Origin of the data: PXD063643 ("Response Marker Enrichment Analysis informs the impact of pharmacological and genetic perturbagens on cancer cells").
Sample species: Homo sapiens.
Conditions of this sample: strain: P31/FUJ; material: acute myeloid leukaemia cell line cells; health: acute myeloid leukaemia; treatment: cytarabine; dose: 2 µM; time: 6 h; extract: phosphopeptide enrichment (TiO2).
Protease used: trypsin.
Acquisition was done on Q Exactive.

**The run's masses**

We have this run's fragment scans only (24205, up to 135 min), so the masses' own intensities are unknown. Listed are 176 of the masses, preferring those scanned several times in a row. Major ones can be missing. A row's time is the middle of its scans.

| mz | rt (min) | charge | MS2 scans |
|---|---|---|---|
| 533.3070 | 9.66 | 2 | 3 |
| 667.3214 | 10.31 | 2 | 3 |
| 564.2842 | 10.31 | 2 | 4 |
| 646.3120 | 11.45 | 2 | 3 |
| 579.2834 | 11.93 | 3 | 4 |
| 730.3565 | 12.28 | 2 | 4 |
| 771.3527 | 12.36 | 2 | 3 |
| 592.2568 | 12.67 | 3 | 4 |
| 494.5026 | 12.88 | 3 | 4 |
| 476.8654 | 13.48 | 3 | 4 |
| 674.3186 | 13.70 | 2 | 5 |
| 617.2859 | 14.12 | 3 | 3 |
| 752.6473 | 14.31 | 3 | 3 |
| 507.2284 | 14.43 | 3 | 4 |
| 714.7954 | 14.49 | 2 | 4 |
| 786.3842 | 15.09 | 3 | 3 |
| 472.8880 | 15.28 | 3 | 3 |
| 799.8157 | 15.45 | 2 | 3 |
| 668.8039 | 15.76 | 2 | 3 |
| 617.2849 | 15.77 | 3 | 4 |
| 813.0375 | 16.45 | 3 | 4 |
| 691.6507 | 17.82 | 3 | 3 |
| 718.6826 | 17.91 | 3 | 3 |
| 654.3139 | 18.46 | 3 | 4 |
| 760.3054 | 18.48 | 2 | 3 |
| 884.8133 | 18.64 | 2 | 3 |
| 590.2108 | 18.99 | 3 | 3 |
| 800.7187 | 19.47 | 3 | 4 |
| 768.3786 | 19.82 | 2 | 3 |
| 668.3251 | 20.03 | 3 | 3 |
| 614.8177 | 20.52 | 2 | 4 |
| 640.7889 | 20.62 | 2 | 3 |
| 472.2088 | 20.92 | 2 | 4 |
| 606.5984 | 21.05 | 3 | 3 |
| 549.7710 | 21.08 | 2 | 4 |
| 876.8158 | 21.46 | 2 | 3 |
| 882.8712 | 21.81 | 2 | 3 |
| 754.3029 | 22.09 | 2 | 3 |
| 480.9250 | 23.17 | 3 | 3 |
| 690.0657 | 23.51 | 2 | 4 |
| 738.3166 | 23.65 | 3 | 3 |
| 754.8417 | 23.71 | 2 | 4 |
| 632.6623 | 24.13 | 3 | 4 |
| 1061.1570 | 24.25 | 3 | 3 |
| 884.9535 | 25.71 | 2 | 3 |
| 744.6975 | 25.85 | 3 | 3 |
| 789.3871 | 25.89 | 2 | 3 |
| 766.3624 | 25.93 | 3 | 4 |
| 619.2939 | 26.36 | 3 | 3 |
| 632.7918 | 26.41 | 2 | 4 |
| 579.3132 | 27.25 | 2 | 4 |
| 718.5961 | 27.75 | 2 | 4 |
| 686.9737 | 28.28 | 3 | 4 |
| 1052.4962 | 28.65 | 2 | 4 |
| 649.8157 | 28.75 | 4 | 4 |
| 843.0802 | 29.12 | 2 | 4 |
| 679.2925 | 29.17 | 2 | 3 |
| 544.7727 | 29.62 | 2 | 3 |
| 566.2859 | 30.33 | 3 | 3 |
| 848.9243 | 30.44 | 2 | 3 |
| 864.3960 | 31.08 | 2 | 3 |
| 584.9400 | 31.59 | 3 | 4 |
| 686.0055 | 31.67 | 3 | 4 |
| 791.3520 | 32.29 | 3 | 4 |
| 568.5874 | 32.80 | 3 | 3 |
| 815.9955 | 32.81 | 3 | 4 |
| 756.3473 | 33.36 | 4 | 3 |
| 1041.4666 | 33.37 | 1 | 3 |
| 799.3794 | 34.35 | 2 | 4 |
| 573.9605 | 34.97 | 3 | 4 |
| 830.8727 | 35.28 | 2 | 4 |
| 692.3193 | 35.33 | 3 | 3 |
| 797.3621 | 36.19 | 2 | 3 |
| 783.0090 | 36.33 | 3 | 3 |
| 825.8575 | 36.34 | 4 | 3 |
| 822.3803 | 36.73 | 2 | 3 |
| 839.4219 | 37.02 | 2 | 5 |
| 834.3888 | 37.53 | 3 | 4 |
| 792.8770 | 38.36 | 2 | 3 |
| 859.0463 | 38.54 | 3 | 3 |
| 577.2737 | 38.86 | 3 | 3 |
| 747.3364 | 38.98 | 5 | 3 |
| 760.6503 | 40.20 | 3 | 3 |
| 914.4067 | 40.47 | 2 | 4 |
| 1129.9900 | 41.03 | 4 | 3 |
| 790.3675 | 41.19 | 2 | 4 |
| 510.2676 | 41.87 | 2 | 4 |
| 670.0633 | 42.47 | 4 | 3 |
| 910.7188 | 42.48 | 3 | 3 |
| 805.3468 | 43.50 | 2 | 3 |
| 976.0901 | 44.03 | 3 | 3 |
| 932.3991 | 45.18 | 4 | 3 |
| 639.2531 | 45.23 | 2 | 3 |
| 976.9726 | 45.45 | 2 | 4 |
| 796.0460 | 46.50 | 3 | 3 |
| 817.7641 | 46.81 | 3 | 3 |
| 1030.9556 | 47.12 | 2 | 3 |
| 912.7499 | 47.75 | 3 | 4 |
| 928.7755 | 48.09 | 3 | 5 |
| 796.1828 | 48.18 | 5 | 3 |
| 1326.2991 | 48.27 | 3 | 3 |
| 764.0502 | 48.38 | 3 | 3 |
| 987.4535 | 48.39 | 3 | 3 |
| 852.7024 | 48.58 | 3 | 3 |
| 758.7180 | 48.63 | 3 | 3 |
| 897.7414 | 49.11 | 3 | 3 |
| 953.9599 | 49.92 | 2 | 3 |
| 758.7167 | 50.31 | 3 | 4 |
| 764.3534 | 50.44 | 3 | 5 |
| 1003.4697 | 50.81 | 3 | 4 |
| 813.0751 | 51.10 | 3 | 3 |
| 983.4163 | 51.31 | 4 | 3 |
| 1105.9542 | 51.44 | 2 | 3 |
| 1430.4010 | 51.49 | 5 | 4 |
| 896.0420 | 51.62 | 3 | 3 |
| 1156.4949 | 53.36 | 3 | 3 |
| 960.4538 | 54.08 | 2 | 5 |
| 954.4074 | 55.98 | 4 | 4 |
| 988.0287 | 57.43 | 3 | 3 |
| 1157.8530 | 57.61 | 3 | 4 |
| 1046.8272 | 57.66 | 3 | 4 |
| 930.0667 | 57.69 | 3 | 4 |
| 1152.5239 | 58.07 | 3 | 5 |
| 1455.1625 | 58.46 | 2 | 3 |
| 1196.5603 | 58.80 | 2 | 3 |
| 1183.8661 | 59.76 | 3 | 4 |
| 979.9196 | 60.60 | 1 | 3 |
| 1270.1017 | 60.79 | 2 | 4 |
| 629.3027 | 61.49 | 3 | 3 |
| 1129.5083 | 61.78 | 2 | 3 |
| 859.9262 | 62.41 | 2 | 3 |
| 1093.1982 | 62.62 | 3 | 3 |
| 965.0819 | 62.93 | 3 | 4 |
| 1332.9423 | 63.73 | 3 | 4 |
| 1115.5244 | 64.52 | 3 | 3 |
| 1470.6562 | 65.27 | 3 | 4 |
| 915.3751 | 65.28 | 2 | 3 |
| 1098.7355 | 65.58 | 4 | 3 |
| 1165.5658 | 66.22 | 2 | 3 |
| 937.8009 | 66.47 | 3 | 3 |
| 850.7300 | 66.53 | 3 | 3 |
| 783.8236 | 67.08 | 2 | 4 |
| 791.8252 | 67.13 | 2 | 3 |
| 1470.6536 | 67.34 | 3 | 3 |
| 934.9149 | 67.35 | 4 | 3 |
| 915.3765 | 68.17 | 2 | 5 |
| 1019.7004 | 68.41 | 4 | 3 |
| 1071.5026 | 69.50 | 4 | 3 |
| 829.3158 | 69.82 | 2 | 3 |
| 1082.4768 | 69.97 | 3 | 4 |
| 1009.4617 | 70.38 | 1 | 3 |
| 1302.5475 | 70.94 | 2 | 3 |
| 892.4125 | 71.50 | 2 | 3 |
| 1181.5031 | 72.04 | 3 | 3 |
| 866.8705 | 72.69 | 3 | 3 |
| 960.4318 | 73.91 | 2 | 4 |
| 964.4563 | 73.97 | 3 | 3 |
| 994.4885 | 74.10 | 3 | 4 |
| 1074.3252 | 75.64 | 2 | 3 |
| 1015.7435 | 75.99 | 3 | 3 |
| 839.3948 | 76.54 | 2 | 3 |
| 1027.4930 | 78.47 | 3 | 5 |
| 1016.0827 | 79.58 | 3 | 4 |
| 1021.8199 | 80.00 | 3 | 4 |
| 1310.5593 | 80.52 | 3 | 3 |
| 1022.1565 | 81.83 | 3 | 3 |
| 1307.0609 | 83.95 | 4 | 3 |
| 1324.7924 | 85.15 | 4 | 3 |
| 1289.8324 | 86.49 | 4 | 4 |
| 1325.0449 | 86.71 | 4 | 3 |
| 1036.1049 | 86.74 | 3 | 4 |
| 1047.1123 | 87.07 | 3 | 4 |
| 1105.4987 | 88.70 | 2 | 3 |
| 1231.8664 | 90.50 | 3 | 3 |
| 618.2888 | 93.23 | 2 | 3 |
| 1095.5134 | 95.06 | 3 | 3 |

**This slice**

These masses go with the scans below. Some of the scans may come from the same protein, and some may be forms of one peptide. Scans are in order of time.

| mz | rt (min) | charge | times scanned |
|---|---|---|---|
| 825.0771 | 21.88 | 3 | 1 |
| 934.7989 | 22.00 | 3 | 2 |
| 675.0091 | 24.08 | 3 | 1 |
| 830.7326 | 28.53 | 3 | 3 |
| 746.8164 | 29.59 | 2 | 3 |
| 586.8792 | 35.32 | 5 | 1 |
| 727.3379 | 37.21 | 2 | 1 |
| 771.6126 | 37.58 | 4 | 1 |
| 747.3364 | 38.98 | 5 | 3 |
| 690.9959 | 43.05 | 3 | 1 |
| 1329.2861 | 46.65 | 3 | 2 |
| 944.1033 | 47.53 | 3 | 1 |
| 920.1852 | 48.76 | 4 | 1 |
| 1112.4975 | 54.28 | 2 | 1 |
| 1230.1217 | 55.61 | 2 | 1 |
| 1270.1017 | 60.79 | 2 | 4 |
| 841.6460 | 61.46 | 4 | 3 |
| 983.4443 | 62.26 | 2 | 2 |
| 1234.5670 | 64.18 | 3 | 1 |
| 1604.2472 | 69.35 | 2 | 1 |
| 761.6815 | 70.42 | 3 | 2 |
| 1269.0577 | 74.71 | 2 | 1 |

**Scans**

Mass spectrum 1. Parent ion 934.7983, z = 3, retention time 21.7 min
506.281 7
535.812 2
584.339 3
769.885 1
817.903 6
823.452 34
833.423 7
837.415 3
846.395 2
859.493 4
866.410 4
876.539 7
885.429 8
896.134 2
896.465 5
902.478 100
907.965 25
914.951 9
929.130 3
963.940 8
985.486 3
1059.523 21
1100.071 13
ID: RRPGAQPLPPPPPSQS(ph)PEPTEPHPR
Posterior probability: 85%
Also possible: RRPGAQPLPPPPPS(ph)QSPEPTEPHPR [5%]
Same sequence; the site is what is uncertain.
Protein: Methyl-CpG-binding domain protein 1 (MBD1, Q9UIS9)
Fragments explained for the leading candidate:
506.281 7 y4
535.812 2 b10^2
584.339 3 b11^2
769.885 1 ?
817.903 6 y15-H3PO4^2
823.452 34 b16-H3PO4^2
833.423 7 y7
837.415 3 ?
846.395 2 ?
859.493 4 b8-NH3
866.410 4 ?
876.539 7 ?
885.429 8 ?
896.134 2 ?
896.465 5 ?
902.478 100 ?
907.965 25 ?
914.951 9 y17-H3PO4^2
929.130 3 prec-NH3^3
963.940 8 y17^2
985.486 3 b18^2
1059.523 21 y9
1100.071 13 b21-H3PO4^2

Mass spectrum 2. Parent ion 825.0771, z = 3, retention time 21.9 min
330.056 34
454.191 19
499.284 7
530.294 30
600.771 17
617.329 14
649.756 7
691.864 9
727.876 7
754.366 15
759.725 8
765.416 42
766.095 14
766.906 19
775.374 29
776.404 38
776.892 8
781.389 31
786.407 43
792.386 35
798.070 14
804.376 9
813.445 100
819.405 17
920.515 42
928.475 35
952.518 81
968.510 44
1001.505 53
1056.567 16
ID: QSQQPM(ox)KPIS(ph)PVKDPVSPASQK
Posterior probability: 90%
Also possible: nothing close
Protein: TP53-binding protein 1 (TP53BP1, Q12888)
Peaks accounted for:
330.056 34 ?
454.191 19 ?
499.284 7 ?
530.294 30 y5
600.771 17 ?
617.329 14 y6
649.756 7 ?
691.864 9 ?
727.876 7 ?
754.366 15 ?
759.725 8 ?
765.416 42 ?
766.095 14 ?
766.906 19 ?
775.374 29 ?
776.404 38 ?
776.892 8 ?
781.389 31 ?
786.407 43 ?
792.386 35 ?
798.070 14 ?
804.376 9 ?
813.445 100 y8
819.405 17 prec-NH3^3
920.515 42 ?
928.475 35 y9
952.518 81 y18-H3PO4^2
968.510 44 ?
1001.505 53 y18^2
1056.567 16 y10

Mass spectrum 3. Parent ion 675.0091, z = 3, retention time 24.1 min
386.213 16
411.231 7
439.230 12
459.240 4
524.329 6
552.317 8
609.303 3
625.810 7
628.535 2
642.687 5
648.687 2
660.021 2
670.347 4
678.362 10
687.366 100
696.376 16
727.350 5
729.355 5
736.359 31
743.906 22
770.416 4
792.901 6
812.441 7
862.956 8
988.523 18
ID: VTTHIPQTPVRPET(ph)PNR
Posterior probability: 65%
Also possible: VTTHIPQT(ph)PVRPETPNR [25%]
Same sequence; the site is what is uncertain.
Protein: Transcription initiation factor TFIID subunit 3 (TAF3, Q5VWG9)
Fragments explained for the leading candidate:
386.213 16 y3
411.231 7 ?
439.230 12 b4
459.240 4 ?
524.329 6 ?
552.317 8 b5
609.303 3 ?
625.810 7 ?
628.535 2 ?
642.687 5 ?
648.687 2 ?
660.021 2 ?
670.347 4 ?
678.362 10 ?
687.366 100 y12-H3PO4^2
696.376 16 ?
727.350 5 y12-H2O^2
729.355 5 ?
736.359 31 y12^2
743.906 22 y13-H3PO4^2
770.416 4 b14-H3PO4^2
792.901 6 y13^2
812.441 7 y14-H3PO4^2
862.956 8 y15-H3PO4^2
988.523 18 ?

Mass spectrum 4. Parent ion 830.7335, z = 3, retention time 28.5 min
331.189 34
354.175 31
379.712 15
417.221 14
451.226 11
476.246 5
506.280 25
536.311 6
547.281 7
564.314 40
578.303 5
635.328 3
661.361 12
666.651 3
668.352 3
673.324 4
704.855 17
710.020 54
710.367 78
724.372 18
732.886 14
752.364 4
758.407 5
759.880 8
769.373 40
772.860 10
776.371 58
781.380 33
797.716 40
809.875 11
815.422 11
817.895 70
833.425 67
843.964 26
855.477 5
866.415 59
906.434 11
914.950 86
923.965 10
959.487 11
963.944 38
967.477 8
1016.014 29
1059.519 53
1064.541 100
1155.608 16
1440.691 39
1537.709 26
Compared with scan 1, this peptide measures about 312.19 Da lighter. The peaks in common include that scan's y4, y7, y9 and y17^2.
ID: PGAQPLPPPPPSQS(ph)PEPTEPHPR
Posterior probability: 90%
Also possible: PGAQPLPPPPPS(ph)QSPEPTEPHPR [10%]
Same sequence; the site is what is uncertain.
Protein: Methyl-CpG-binding domain protein 1 (MBD1, Q9UIS9)
Fragments explained for the leading candidate:
331.189 34 ?
354.175 31 b4
379.712 15 ?
417.221 14 y7^2
451.226 11 b5
476.246 5 internal PPPPS
506.280 25 y4
536.311 6 ?
547.281 7 b6-NH3
564.314 40 b6
578.303 5 ?
635.328 3 y5
661.361 12 b7
666.651 3 ?
668.352 3 ?
673.324 4 ?
704.855 17 ?
710.020 54 ?
710.367 78 ?
724.372 18 ?
732.886 14 ?
752.364 4 ?
758.407 5 b8
759.880 8 ?
769.373 40 y14-H3PO4^2
772.860 10 ?
776.371 58 ?
781.380 33 ?
797.716 40 ?
809.875 11 ?
815.422 11 y7-H2O
817.895 70 y15-H3PO4^2
833.425 67 y7
843.964 26 ?
855.477 5 b9
866.415 59 y16-H3PO4^2
906.434 11 ?
914.950 86 y17-H3PO4^2
923.965 10 ?
959.487 11 ?
963.944 38 y17^2
967.477 8 ?
1016.014 29 ?
1059.519 53 y9
1064.541 100 ?
1155.608 16 ?
1440.691 39 y13-H3PO4
1537.709 26 y14-H3PO4

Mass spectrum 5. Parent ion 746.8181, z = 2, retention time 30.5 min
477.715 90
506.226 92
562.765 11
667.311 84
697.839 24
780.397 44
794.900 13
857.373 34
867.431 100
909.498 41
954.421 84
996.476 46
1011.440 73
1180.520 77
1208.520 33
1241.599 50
ID: TLS(ph)DESIYNSQR
Posterior probability: 85%
Also possible: T(ph)LSDESIYNSQR [5%]
Same sequence; the site is what is uncertain.
Protein: Signal-induced proliferation-associated 1-like protein 1 (SIPA1L1, O43166)
Fragments explained for the leading candidate:
477.715 90 ?
506.226 92 ?
562.765 11 ?
667.311 84 y5
697.839 24 prec-H3PO4^2
780.397 44 y6
794.900 13 ?
857.373 34 ?
867.431 100 y7
909.498 41 ?
954.421 84 ?
996.476 46 y8
1011.440 73 ?
1180.520 77 y10-H3PO4
1208.520 33 ?
1241.599 50 ?

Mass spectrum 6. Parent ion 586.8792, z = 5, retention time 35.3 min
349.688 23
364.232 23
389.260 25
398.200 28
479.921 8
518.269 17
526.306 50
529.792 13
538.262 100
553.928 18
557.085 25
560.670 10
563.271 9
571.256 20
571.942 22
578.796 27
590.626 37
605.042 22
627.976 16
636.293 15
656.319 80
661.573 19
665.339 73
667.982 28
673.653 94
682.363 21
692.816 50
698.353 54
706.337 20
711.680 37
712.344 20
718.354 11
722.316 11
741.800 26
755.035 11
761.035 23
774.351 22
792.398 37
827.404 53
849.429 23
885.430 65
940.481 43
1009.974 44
ID: GNLLHFPS(ph)SQGEEEKEKLEGDHTIR
Posterior probability: 55%
Also possible: GNLLHFPSS(ph)QGEEEKEKLEGDHTIR [35%]
Same sequence; the site is what is uncertain.
Protein: TP53-binding protein 1 (TP53BP1, Q12888)
Fragments explained for the leading candidate:
349.688 23 ?
364.232 23 internal LLH
389.260 25 ?
398.200 28 ?
479.921 8 ?
518.269 17 b5-NH3
526.306 50 y4
529.792 13 ?
538.262 100 ?
553.928 18 ?
557.085 25 ?
560.670 10 ?
563.271 9 ?
571.256 20 ?
571.942 22 ?
578.796 27 ?
590.626 37 y15^3
605.042 22 ?
627.976 16 ?
636.293 15 ?
656.319 80 ?
661.573 19 ?
665.339 73 b6-NH3
667.982 28 ?
673.653 94 ?
682.363 21 b6
692.816 50 ?
698.353 54 y6
706.337 20 ?
711.680 37 ?
712.344 20 ?
718.354 11 ?
722.316 11 ?
741.800 26 ?
755.035 11 ?
761.035 23 ?
774.351 22 ?
792.398 37 y13^2
827.404 53 ?
849.429 23 ?
885.430 65 y15^2
940.481 43 y8
1009.974 44 ?

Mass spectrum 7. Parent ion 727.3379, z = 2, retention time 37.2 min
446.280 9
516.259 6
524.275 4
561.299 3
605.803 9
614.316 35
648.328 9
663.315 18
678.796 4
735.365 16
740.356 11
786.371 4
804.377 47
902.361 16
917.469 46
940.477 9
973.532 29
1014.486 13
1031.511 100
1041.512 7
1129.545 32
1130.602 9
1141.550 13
ID: GAPVNIS(ph)SSDLTGR
Posterior probability: 98%
Also possible: nothing close
Protein: Isoform 2 of Casein kinase I isoform delta (CSNK1D, P48730-2) (or a close relative)
Peaks accounted for:
446.280 9 y4
516.259 6 y10-H3PO4^2
524.275 4 ?
561.299 3 y5
605.803 9 ?
614.316 35 y12-H3PO4^2
648.328 9 y6
663.315 18 y12^2
678.796 4 ?
735.365 16 y7
740.356 11 ?
786.371 4 ?
804.377 47 y8-H3PO4
902.361 16 y8
917.469 46 y9-H3PO4
940.477 9 ?
973.532 29 ?
1014.486 13 ?
1031.511 100 y10-H3PO4
1041.512 7 ?
1129.545 32 ?
1130.602 9 y11-H3PO4
1141.550 13 ?

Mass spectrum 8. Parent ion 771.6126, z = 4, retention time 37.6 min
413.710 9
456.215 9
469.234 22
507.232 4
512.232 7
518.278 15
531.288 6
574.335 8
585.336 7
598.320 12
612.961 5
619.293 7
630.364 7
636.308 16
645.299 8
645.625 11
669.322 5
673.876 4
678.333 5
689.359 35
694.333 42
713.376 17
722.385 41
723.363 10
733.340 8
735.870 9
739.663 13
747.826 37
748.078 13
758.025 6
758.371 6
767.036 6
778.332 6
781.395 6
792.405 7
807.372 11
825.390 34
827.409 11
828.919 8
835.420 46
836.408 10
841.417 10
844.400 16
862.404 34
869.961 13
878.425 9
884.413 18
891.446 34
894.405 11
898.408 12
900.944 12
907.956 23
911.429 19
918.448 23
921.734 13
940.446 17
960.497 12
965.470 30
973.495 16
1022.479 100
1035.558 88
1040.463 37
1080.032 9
ID: MIHSPQMSQFQSLTHQS(ph)PPQQNVQPK
Posterior probability: 60%
Also possible: MIHSPQMSQFQSLT(ph)HQSPPQQNVQPK [5%]; none of these [35%]
Same sequence; the site is what is uncertain.
Protein: Bromodomain-containing protein 4 (BRD4, O60885), if the peptide is right
Fragments explained for the leading candidate:
413.710 9 ?
456.215 9 ?
469.234 22 ?
507.232 4 ?
512.232 7 b9-NH3^2
518.278 15 y9^2
531.288 6 ?
574.335 8 ?
585.336 7 y5
598.320 12 ?
612.961 5 ?
619.293 7 ?
630.364 7 ?
636.308 16 ?
645.299 8 ?
645.625 11 ?
669.322 5 ?
673.876 4 ?
678.333 5 ?
689.359 35 ?
694.333 42 b6
713.376 17 ?
722.385 41 ?
723.363 10 ?
733.340 8 ?
735.870 9 y13-H3PO4^2
739.663 13 ?
747.826 37 ?
748.078 13 ?
758.025 6 ?
758.371 6 b13^2
767.036 6 ?
778.332 6 ?
781.395 6 ?
792.405 7 y14-H3PO4^2
807.372 11 b7-H2O
825.390 34 b7
827.409 11 ?
828.919 8 ?
835.420 46 ?
836.408 10 ?
841.417 10 y14^2
844.400 16 ?
862.404 34 ?
869.961 13 ?
878.425 9 ?
884.413 18 ?
891.446 34 ?
894.405 11 b8-H2O
898.408 12 ?
900.944 12 ?
907.956 23 ?
911.429 19 ?
918.448 23 ?
921.734 13 ?
940.446 17 y16-NH3^2
960.497 12 ?
965.470 30 ?
973.495 16 y17-H3PO4^2
1022.479 100 y17^2
1035.558 88 y9
1040.463 37 b9
1080.032 9 ?

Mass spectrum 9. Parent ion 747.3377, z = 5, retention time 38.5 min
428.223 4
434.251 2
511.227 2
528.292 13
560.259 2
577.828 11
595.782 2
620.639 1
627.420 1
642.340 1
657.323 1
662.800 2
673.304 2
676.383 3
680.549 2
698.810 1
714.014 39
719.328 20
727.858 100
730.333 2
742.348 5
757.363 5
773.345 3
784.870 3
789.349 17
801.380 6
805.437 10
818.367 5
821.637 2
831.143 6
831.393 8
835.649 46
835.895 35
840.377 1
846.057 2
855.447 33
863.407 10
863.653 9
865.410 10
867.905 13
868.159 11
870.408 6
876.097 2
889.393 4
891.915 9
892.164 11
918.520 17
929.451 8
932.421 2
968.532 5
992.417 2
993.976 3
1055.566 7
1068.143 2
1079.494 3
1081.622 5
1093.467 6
ID: S(ph)PEGEQEDRPGLHAYEKEDSDEVHLEELSLSK
Posterior probability: 90%
Also possible: nothing close
Protein: Lymphocyte-specific protein 1 (LSP1, P33241)
Peaks accounted for:
428.223 4 ?
434.251 2 ?
511.227 2 ?
528.292 13 y9^2
560.259 2 ?
577.828 11 y10^2
595.782 2 ?
620.639 1 ?
627.420 1 ?
642.340 1 y11^2
657.323 1 ?
662.800 2 ?
673.304 2 ?
676.383 3 y6
680.549 2 ?
698.810 1 ?
714.014 39 ?
719.328 20 ?
727.858 100 ?
730.333 2 ?
742.348 5 ?
757.363 5 ?
773.345 3 ?
784.870 3 ?
789.349 17 ?
801.380 6 ?
805.437 10 y7
818.367 5 ?
821.637 2 ?
831.143 6 ?
831.393 8 ?
835.649 46 ?
835.895 35 ?
840.377 1 ?
846.057 2 ?
855.447 33 ?
863.407 10 ?
863.653 9 ?
865.410 10 y15^2
867.905 13 ?
868.159 11 ?
870.408 6 ?
876.097 2 ?
889.393 4 b16-H3PO4^2
891.915 9 ?
892.164 11 ?
918.520 17 y8
929.451 8 y16^2
932.421 2 ?
968.532 5 ?
992.417 2 ?
993.976 3 y17^2
1055.566 7 y9
1068.143 2 ?
1079.494 3 ?
1081.622 5 ?
1093.467 6 ?

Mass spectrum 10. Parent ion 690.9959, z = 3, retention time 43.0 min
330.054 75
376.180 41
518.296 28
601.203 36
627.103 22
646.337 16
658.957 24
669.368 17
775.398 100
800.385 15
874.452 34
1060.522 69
ID: Y(ph)QTQPVTLGEVEQVQSGK
Posterior probability: 60%
Also possible: YQT(ph)QPVTLGEVEQVQSGK [25%]; none of these [15%]
Same sequence; the site is what is uncertain.
Protein: Supervillin (SVIL, O95425)
Fragments explained for the leading candidate:
330.054 75 ?
376.180 41 ?
518.296 28 y5
601.203 36 b4
627.103 22 ?
646.337 16 ?
658.957 24 ?
669.368 17 ?
775.398 100 y7
800.385 15 ?
874.452 34 y8
1060.522 69 y10

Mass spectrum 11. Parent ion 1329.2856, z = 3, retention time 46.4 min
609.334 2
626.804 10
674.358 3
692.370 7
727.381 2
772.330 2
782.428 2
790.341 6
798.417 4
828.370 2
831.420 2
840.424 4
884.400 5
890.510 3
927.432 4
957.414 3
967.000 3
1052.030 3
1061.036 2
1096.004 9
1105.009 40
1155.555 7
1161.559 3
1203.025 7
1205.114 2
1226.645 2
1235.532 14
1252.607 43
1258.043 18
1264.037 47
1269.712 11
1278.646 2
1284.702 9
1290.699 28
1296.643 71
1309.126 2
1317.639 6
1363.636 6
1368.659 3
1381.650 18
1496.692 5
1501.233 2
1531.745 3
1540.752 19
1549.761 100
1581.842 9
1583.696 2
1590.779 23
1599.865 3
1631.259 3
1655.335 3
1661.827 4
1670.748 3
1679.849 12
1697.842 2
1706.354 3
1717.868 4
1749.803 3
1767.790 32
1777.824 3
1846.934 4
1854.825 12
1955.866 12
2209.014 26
ID: NS(ph)PVTKT(ph)PPRDLPTIPGVTSPSSDEPPMEASQSHLR
Posterior probability: 90%
Also possible: NSPVT(ph)KT(ph)PPRDLPTIPGVTSPSSDEPPMEASQSHLR [5%]
Same sequence; the site is what is uncertain.
Protein: Eukaryotic translation initiation factor 4E-binding protein 1 (EIF4EBP1, Q13541)
Fragments explained for the leading candidate:
609.334 2 b6-H3PO4
626.804 10 y11^2
674.358 3 ?
692.370 7 ?
727.381 2 y6
772.330 2 ?
782.428 2 ?
790.341 6 b7-H3PO4
798.417 4 y7
828.370 2 ?
831.420 2 ?
840.424 4 b15-H3PO4^2
884.400 5 y16^2
890.510 3 ?
927.432 4 ?
957.414 3 ?
967.000 3 b18-H3PO4^2
1052.030 3 ?
1061.036 2 b20-H3PO4^2
1096.004 9 y21-H2O^2
1105.009 40 y21^2
1155.555 7 y10
1161.559 3 y22^2
1203.025 7 ?
1205.114 2 ?
1226.645 2 ?
1235.532 14 ?
1252.607 43 y11
1258.043 18 ?
1264.037 47 ?
1269.712 11 ?
1278.646 2 ?
1284.702 9 ?
1290.699 28 ?
1296.643 71 ?
1309.126 2 ?
1317.639 6 ?
1363.636 6 y12-H2O
1368.659 3 b12-H3PO4
1381.650 18 y12
1496.692 5 ?
1501.233 2 y28^2
1531.745 3 ?
1540.752 19 y29-H2O^2
1549.761 100 y29^2
1581.842 9 ?
1583.696 2 y14
1590.779 23 ?
1599.865 3 ?
1631.259 3 y30-H2O^2
1655.335 3 y31-H3PO4^2
1661.827 4 ?
1670.748 3 y15
1679.849 12 b15-H3PO4
1697.842 2 ?
1706.354 3 ?
1717.868 4 ?
1749.803 3 ?
1767.790 32 y16
1777.824 3 b15
1846.934 4 ?
1854.825 12 y17
1955.866 12 y18
2209.014 26 y21

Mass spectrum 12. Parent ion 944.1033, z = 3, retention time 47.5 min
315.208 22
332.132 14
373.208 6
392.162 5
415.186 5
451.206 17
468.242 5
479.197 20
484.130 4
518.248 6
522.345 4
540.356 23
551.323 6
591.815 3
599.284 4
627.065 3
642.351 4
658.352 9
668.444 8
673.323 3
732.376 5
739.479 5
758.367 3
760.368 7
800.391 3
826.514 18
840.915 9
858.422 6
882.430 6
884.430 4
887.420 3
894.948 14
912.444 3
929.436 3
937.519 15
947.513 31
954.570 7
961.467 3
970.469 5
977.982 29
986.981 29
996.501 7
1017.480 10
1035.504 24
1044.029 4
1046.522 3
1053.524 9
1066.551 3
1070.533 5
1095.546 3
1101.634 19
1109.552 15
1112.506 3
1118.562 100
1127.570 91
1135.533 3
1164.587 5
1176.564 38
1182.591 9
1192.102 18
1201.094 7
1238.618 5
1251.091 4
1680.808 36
ID: SPM(ox)FPALGEASS(ph)DDDLFQSAKPKPAK
Posterior probability: 55%
Also possible: SPM(ox)FPALGEAS(ph)SDDDLFQSAKPKPAK [35%]
Same sequence; the site is what is uncertain.
Protein: WASH complex subunit 2A (WASHC2A, Q641Q2) (or a close relative)
Fragments explained for the leading candidate:
315.208 22 y3
332.132 14 b3
373.208 6 ?
392.162 5 internal PM(ox)F
415.186 5 ?
451.206 17 ?
468.242 5 internal PALGE
479.197 20 b4
484.130 4 ?
518.248 6 ?
522.345 4 ?
540.356 23 y5
551.323 6 y10^2
591.815 3 ?
599.284 4 ?
627.065 3 ?
642.351 4 ?
658.352 9 ?
668.444 8 y6
673.323 3 ?
732.376 5 a7
739.479 5 y7
758.367 3 ?
760.368 7 b7
800.391 3 ?
826.514 18 y8
840.915 9 ?
858.422 6 y16-H3PO4^2
882.430 6 b9-CH4SO
884.430 4 ?
887.420 3 ?
894.948 14 ?
912.444 3 ?
929.436 3 ?
937.519 15 ?
947.513 31 ?
954.570 7 y9
961.467 3 ?
970.469 5 ?
977.982 29 ?
986.981 29 y19-H3PO4^2
996.501 7 ?
1017.480 10 b10
1035.504 24 ?
1044.029 4 ?
1046.522 3 ?
1053.524 9 ?
1066.551 3 ?
1070.533 5 ?
1095.546 3 ?
1101.634 19 y10
1109.552 15 ?
1112.506 3 ?
1118.562 100 ?
1127.570 91 y22-H3PO4^2
1135.533 3 ?
1164.587 5 ?
1176.564 38 y22^2
1182.591 9 ?
1192.102 18 ?
1201.094 7 y23-H3PO4^2
1238.618 5 ?
1251.091 4 ?
1680.808 36 ?

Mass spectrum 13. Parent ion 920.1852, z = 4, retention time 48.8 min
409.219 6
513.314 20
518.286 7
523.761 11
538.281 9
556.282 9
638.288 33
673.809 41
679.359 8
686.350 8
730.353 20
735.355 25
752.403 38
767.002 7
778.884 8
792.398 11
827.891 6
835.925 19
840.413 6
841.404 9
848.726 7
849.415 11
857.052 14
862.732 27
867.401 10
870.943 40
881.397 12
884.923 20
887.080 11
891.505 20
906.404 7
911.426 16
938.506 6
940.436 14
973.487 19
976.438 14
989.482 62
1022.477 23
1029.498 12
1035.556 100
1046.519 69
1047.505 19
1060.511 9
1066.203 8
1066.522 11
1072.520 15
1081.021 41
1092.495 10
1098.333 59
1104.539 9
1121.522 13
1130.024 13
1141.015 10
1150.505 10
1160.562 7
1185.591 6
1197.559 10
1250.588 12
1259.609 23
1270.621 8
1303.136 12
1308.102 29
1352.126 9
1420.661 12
ID: EAPSPLMIHSPQMSQFQSLTHQS(ph)PPQQNVQPK
Posterior probability: 70%
Also possible: EAPSPLMIHSPQMSQFQSLT(ph)HQSPPQQNVQPK [15%]; none of these [15%]
Same sequence; the site is what is uncertain.
Protein: Bromodomain-containing protein 4 (BRD4, O60885)
Fragments explained for the leading candidate:
409.219 6 ?
513.314 20 ?
518.286 7 y9^2
523.761 11 ?
538.281 9 ?
556.282 9 ?
638.288 33 ?
673.809 41 ?
679.359 8 internal PLMIHS
686.350 8 ?
730.353 20 ?
735.355 25 ?
752.403 38 ?
767.002 7 ?
778.884 8 ?
792.398 11 ?
827.891 6 ?
835.925 19 y15-H3PO4^2
840.413 6 ?
841.404 9 y14^2
848.726 7 ?
849.415 11 ?
857.052 14 ?
862.732 27 ?
867.401 10 ?
870.943 40 ?
881.397 12 ?
884.923 20 y15^2
887.080 11 ?
891.505 20 ?
906.404 7 ?
911.426 16 ?
938.506 6 y8
940.436 14 y16-NH3^2
973.487 19 y17-H3PO4^2
976.438 14 ?
989.482 62 ?
1022.477 23 y17^2
1029.498 12 ?
1035.556 100 y9
1046.519 69 b19-H2O^2
1047.505 19 ?
1060.511 9 ?
1066.203 8 ?
1066.522 11 ?
1072.520 15 ?
1081.021 41 ?
1092.495 10 ?
1098.333 59 ?
1104.539 9 ?
1121.522 13 y19-NH3^2
1130.024 13 y19^2
1141.015 10 ?
1150.505 10 ?
1160.562 7 b11
1185.591 6 ?
1197.559 10 ?
1250.588 12 y21-H2O^2
1259.609 23 ?
1270.621 8 b12-H2O
1303.136 12 ?
1308.102 29 y22^2
1352.126 9 ?
1420.661 12 ?

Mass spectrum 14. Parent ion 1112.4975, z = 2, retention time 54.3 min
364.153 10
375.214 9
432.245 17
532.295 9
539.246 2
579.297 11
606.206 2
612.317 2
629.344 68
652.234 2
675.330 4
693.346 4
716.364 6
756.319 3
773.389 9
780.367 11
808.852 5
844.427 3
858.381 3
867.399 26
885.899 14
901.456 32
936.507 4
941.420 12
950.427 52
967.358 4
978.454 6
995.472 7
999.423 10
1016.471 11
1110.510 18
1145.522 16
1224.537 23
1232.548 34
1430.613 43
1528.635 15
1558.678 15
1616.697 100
ID: LLPSVWS(ph)ESEDGAGSPPPYR
Posterior probability: 95%
Also possible: nothing close
Protein: Methyl-CpG-binding domain protein 1 (MBD1, Q9UIS9)
Peaks accounted for:
364.153 10 ?
375.214 9 ?
432.245 17 ?
532.295 9 y4
539.246 2 ?
579.297 11 ?
606.206 2 ?
612.317 2 y5-NH3
629.344 68 y5
652.234 2 ?
675.330 4 ?
693.346 4 ?
716.364 6 y6
756.319 3 ?
773.389 9 y7
780.367 11 ?
808.852 5 y15-H3PO4^2
844.427 3 y8
858.381 3 y16-H3PO4^2
867.399 26 ?
885.899 14 ?
901.456 32 y9
936.507 4 ?
941.420 12 ?
950.427 52 y18-H3PO4^2
967.358 4 ?
978.454 6 ?
995.472 7 ?
999.423 10 y18^2
1016.471 11 y10
1110.510 18 ?
1145.522 16 y11
1224.537 23 ?
1232.548 34 y12
1430.613 43 y14-H3PO4
1528.635 15 ?
1558.678 15 ?
1616.697 100 y15-H3PO4

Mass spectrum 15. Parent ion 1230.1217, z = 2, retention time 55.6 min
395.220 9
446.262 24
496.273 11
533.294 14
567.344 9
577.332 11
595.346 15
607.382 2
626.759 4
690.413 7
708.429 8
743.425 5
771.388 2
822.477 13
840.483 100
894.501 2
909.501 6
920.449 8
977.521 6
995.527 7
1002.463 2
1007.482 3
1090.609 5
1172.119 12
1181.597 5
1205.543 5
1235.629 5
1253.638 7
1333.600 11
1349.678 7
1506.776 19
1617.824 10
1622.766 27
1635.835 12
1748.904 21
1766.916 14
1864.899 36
ID: TPSPLVLEGTIEQSS(ph)PPLSPTTK
Posterior probability: 98%
Also possible: nothing close
Protein: Lymphocyte-specific protein 1 (LSP1, P33241)
Peaks accounted for:
395.220 9 ?
446.262 24 y4
496.273 11 b5
533.294 14 y5
567.344 9 ?
577.332 11 b6-H2O
595.346 15 b6
607.382 2 internal PSPLVL
626.759 4 ?
690.413 7 b7-H2O
708.429 8 b7
743.425 5 y7
771.388 2 ?
822.477 13 y8-H2O
840.483 100 y8
894.501 2 b9
909.501 6 y9-H3PO4
920.449 8 ?
977.521 6 b10-H2O
995.527 7 ?
1002.463 2 ?
1007.482 3 y9
1090.609 5 b11-H2O
1172.119 12 ?
1181.597 5 ?
1205.543 5 y11-NH3
1235.629 5 ?
1253.638 7 y12-H3PO4
1333.600 11 y12-H2O
1349.678 7 ?
1506.776 19 ?
1617.824 10 ?
1622.766 27 y15
1635.835 12 ?
1748.904 21 ?
1766.916 14 y17-H3PO4
1864.899 36 y17

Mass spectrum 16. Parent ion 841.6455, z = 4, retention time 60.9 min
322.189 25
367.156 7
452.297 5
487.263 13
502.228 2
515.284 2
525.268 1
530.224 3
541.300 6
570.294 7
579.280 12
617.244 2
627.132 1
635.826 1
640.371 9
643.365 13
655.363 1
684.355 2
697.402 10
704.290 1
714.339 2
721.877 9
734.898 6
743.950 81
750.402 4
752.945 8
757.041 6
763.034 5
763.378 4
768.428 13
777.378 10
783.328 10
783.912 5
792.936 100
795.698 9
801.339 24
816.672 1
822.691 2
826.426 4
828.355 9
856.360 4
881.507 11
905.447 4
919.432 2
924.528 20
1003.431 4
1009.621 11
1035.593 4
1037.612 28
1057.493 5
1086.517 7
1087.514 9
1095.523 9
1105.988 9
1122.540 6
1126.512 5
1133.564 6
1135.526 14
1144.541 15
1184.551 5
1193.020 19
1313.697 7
ID: RVVLGDGVQLPPGDYSTT(ph)PGGTLFSTT(ph)PGGTR
Posterior probability: 45%
Also possible: RVVLGDGVQLPPGDYS(ph)TTPGGTLFSTT(ph)PGGTR [15%]; RVVLGDGVQLPPGDYST(ph)TPGGTLFSTT(ph)PGGTR [10%]; RVVLGDGVQLPPGDYSTTPGGT(ph)LFSTT(ph)PGGTR [10%]; none of these [20%]
Same sequence; the site is what is uncertain.
Protein: Eukaryotic translation initiation factor 4E-binding protein 1 (EIF4EBP1, Q13541), if the peptide is right
Fragments explained for the leading candidate:
322.189 25 ?
367.156 7 ?
452.297 5 ?
487.263 13 y5
502.228 2 ?
515.284 2 ?
525.268 1 ?
530.224 3 ?
541.300 6 ?
570.294 7 y6-H3PO4
579.280 12 ?
617.244 2 ?
627.132 1 ?
635.826 1 ?
640.371 9 b6
643.365 13 ?
655.363 1 ?
684.355 2 ?
697.402 10 b7
704.290 1 ?
714.339 2 ?
721.877 9 ?
734.898 6 ?
743.950 81 ?
750.402 4 ?
752.945 8 ?
757.041 6 ?
763.034 5 ?
763.378 4 ?
768.428 13 ?
777.378 10 ?
783.328 10 ?
783.912 5 b15^2
792.936 100 ?
795.698 9 ?
801.339 24 ?
816.672 1 ?
822.691 2 ?
826.426 4 ?
828.355 9 ?
856.360 4 y8
881.507 11 ?
905.447 4 y9-H3PO4
919.432 2 ?
924.528 20 b9
1003.431 4 y9
1009.621 11 a10
1035.593 4 ?
1037.612 28 b10
1057.493 5 ?
1086.517 7 ?
1087.514 9 ?
1095.523 9 ?
1105.988 9 ?
1122.540 6 ?
1126.512 5 ?
1133.564 6 ?
1135.526 14 ?
1144.541 15 ?
1184.551 5 ?
1193.020 19 ?
1313.697 7 ?

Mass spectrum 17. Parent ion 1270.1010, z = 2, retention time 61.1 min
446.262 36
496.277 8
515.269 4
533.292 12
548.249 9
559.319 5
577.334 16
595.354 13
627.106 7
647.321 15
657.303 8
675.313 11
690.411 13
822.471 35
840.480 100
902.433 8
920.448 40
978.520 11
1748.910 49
ID: TPS(ph)PLVLEGTIEQSSPPLS(ph)PTTK
Posterior probability: 30%
Also possible: T(ph)PSPLVLEGTIEQSSPPLS(ph)PTTK [15%]; none of these [55%]
Same sequence; the site is what is uncertain.
Protein: Lymphocyte-specific protein 1 (LSP1, P33241), if the peptide is right
Fragments explained for the leading candidate:
446.262 36 y4
496.277 8 ?
515.269 4 ?
533.292 12 ?
548.249 9 ?
559.319 5 ?
577.334 16 b6-H3PO4
595.354 13 ?
627.106 7 ?
647.321 15 ?
657.303 8 b6-H2O
675.313 11 b6
690.411 13 b7-H3PO4
822.471 35 y8-H3PO4
840.480 100 ?
902.433 8 y8-H2O
920.448 40 y8
978.520 11 ?
1748.910 49 ?

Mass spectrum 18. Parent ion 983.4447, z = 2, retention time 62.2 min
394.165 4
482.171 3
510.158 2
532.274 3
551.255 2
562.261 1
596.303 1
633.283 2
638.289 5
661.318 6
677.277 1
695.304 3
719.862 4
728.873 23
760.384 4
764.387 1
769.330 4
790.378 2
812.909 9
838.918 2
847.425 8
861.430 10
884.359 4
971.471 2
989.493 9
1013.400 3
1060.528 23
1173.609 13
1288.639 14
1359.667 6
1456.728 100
ID: S(ph)EVNPARMGPSVGSQQEL
Posterior probability: 80%
Also possible: none of these [20%]
Protein: Mitotic checkpoint serine/threonine-protein kinase BUB1 (BUB1, O43683), if the peptide is right
Peaks accounted for:
394.165 4 ?
482.171 3 ?
510.158 2 b4
532.274 3 ?
551.255 2 ?
562.261 1 ?
596.303 1 ?
633.283 2 ?
638.289 5 ?
661.318 6 y6
677.277 1 ?
695.304 3 ?
719.862 4 y14-H2O^2
728.873 23 y14^2
760.384 4 y7
764.387 1 ?
769.330 4 ?
790.378 2 ?
812.909 9 ?
838.918 2 ?
847.425 8 y8
861.430 10 ?
884.359 4 ?
971.471 2 ?
989.493 9 ?
1013.400 3 ?
1060.528 23 ?
1173.609 13 ?
1288.639 14 y12
1359.667 6 y13
1456.728 100 y14

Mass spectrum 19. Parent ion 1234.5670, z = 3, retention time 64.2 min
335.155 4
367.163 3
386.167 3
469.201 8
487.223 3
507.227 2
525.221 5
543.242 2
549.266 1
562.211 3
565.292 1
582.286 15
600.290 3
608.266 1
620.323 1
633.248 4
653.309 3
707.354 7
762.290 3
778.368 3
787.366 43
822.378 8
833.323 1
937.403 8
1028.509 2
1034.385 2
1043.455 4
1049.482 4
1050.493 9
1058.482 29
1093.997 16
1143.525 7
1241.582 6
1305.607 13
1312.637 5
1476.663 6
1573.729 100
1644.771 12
ID: not identified

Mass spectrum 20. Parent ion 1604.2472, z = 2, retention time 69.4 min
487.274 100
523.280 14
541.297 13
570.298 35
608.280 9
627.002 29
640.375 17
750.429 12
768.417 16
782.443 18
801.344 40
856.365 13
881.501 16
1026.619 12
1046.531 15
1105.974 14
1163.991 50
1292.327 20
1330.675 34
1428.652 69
ID: VVLGDGVQLPPGDYS(ph)TTPGGTLFSTT(ph)PGGTR
Posterior probability: 15%
Also possible: VVLGDGVQLPPGDYSTT(ph)PGGTLFSTT(ph)PGGTR [15%]; VVLGDGVQLPPGDY(ph)STTPGGTLFSTT(ph)PGGTR [10%]; none of these [60%]
Same sequence; the site is what is uncertain.
Protein: Eukaryotic translation initiation factor 4E-binding protein 1 (EIF4EBP1, Q13541), if the peptide is right
Fragments explained for the leading candidate:
487.274 100 ?
523.280 14 b6-H2O
541.297 13 b6
570.298 35 y6-H3PO4
608.280 9 ?
627.002 29 ?
640.375 17 b7
750.429 12 b8-H2O
768.417 16 b8
782.443 18 ?
801.344 40 ?
856.365 13 y8
881.501 16 b9
1026.619 12 ?
1046.531 15 ?
1105.974 14 ?
1163.991 50 y22^2
1292.327 20 ?
1330.675 34 y14-H3PO4
1428.652 69 y14

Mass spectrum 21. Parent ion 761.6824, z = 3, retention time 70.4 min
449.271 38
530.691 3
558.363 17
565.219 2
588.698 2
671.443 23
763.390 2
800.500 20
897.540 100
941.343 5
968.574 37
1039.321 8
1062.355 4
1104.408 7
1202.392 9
ID: SM(ox)SYYETVLDT(ph)PEIQRVR
Posterior probability: 20%
Also possible: S(ph)M(ox)SYYETVLDTPEIQRVR [15%]; SM(ox)S(ph)YYETVLDTPEIQRVR [10%]; SM(ox)SY(ph)YETVLDTPEIQRVR [5%]; none of these [50%]
Same sequence; the site is what is uncertain.
Protein: Nebulin (NEB, P20929), if the peptide is right
Fragments explained for the leading candidate:
449.271 38 y7^2
530.691 3 ?
558.363 17 ?
565.219 2 ?
588.698 2 ?
671.443 23 y5
763.390 2 ?
800.500 20 ?
897.540 100 y7
941.343 5 ?
968.574 37 ?
1039.321 8 ?
1062.355 4 ?
1104.408 7 ?
1202.392 9 ?

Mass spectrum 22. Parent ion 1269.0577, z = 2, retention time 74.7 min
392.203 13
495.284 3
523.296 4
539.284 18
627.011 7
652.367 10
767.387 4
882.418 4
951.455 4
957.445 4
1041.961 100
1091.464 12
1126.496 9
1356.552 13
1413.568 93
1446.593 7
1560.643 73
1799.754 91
ID: LLEPSVGS(ph)LFGDDEDDDLFSSAK via the M+1 peak
Posterior probability: 80%
Also possible: LLEPS(ph)VGSLFGDDEDDDLFSSAK via the M+1 peak [10%]
Same sequence; the site is what is uncertain.
Protein: WASH complex subunit 2A (WASHC2A, Q641Q2) (or a close relative)
Fragments explained for the leading candidate:
392.203 13 ?
495.284 3 ?
523.296 4 ?
539.284 18 y5
627.011 7 ?
652.367 10 y6
767.387 4 y7
882.418 4 y8
951.455 4 ?
957.445 4 ?
1041.961 100 y20-H3PO4^2
1091.464 12 ?
1126.496 9 y10
1356.552 13 y12
1413.568 93 y13
1446.593 7 ?
1560.643 73 y14
1799.754 91 y17-H3PO4

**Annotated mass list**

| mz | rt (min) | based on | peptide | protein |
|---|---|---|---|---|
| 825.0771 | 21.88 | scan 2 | QSQQPM(ox)KPIS(ph)PVKDPVSPASQK | TP53BP1 |
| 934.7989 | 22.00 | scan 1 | RRPGAQPLPPPPPSQS(ph)PEPTEPHPR (site uncertain) | MBD1 |
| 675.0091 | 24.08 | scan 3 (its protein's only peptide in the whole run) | VTTHIPQTPVRPET(ph)PNR (site uncertain) | TAF3 (rests on one peptide) |
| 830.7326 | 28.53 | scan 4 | PGAQPLPPPPPSQS(ph)PEPTEPHPR (site uncertain) | MBD1 |
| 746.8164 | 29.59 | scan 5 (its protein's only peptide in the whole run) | TLS(ph)DESIYNSQR (site uncertain) | SIPA1L1 (rests on one peptide) |
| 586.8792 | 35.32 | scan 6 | GNLLHFPS(ph)SQGEEEKEKLEGDHTIR (site uncertain) | TP53BP1 |
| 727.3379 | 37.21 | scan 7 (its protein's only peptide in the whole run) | GAPVNIS(ph)SSDLTGR | CSNK1D (or a close relative) (rests on one peptide) |
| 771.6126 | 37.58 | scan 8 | MIHSPQMSQFQSLTHQS(ph)PPQQNVQPK (uncertain) | BRD4, if the peptide is right |
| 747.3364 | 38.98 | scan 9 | S(ph)PEGEQEDRPGLHAYEKEDSDEVHLEELSLSK | LSP1 |
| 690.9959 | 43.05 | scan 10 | Y(ph)QTQPVTLGEVEQVQSGK (site uncertain) | SVIL |
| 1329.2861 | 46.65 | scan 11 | NS(ph)PVTKT(ph)PPRDLPTIPGVTSPSSDEPPMEASQSHLR (site uncertain) | EIF4EBP1 |
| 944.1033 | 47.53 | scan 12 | SPM(ox)FPALGEASS(ph)DDDLFQSAKPKPAK (site uncertain) | WASHC2A (or a close relative) |
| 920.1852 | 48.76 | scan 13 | EAPSPLMIHSPQMSQFQSLTHQS(ph)PPQQNVQPK (site uncertain) | BRD4 |
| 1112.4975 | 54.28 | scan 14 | LLPSVWS(ph)ESEDGAGSPPPYR | MBD1 |
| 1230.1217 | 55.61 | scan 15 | TPSPLVLEGTIEQSS(ph)PPLSPTTK | LSP1 |
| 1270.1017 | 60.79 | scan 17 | TPS(ph)PLVLEGTIEQSSPPLS(ph)PTTK (only a guess) | LSP1, if the peptide is right |
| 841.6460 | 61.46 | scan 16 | RVVLGDGVQLPPGDYSTT(ph)PGGTLFSTT(ph)PGGTR (only a guess) | EIF4EBP1, if the peptide is right |
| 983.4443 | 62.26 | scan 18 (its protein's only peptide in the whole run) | S(ph)EVNPARMGPSVGSQQEL (uncertain) | BUB1, if the peptide is right (rests on one peptide) |
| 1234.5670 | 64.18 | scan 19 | unknown | - |
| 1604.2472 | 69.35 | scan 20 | VVLGDGVQLPPGDYS(ph)TTPGGTLFSTT(ph)PGGTR (only a guess) | EIF4EBP1, if the peptide is right |
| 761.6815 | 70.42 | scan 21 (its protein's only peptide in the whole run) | SM(ox)SYYETVLDT(ph)PEIQRVR (only a guess) | NEB, if the peptide is right (rests on one peptide) |
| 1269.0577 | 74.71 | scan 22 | LLEPSVGS(ph)LFGDDEDDDLFSSAK via the M+1 peak (site uncertain) | WASHC2A (or a close relative) |

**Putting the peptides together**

- Scans 1, 4 and 14: 3 peptides of Methyl-CpG-binding domain protein 1 (MBD1, Q9UIS9). These scans cover residues 282-306 and 385-404 of its 605 residues.
- Scans 2 and 6: 2 peptides of TP53-binding protein 1 (TP53BP1, Q12888). These scans cover residues 1060-1106 of its 1972 residues.
- Scans 9 and 15: 2 peptides of Lymphocyte-specific protein 1 (LSP1, P33241). These scans cover residues 111-142 and 175-197 of its 339 residues. Scan 17 may belong here too.
- Scans 12 and 22: 2 peptides of WASH complex subunit 2A (WASHC2A, Q641Q2). These scans cover residues 870-892 and 1169-1194 of its 1341 residues. Each could also come from a close relative.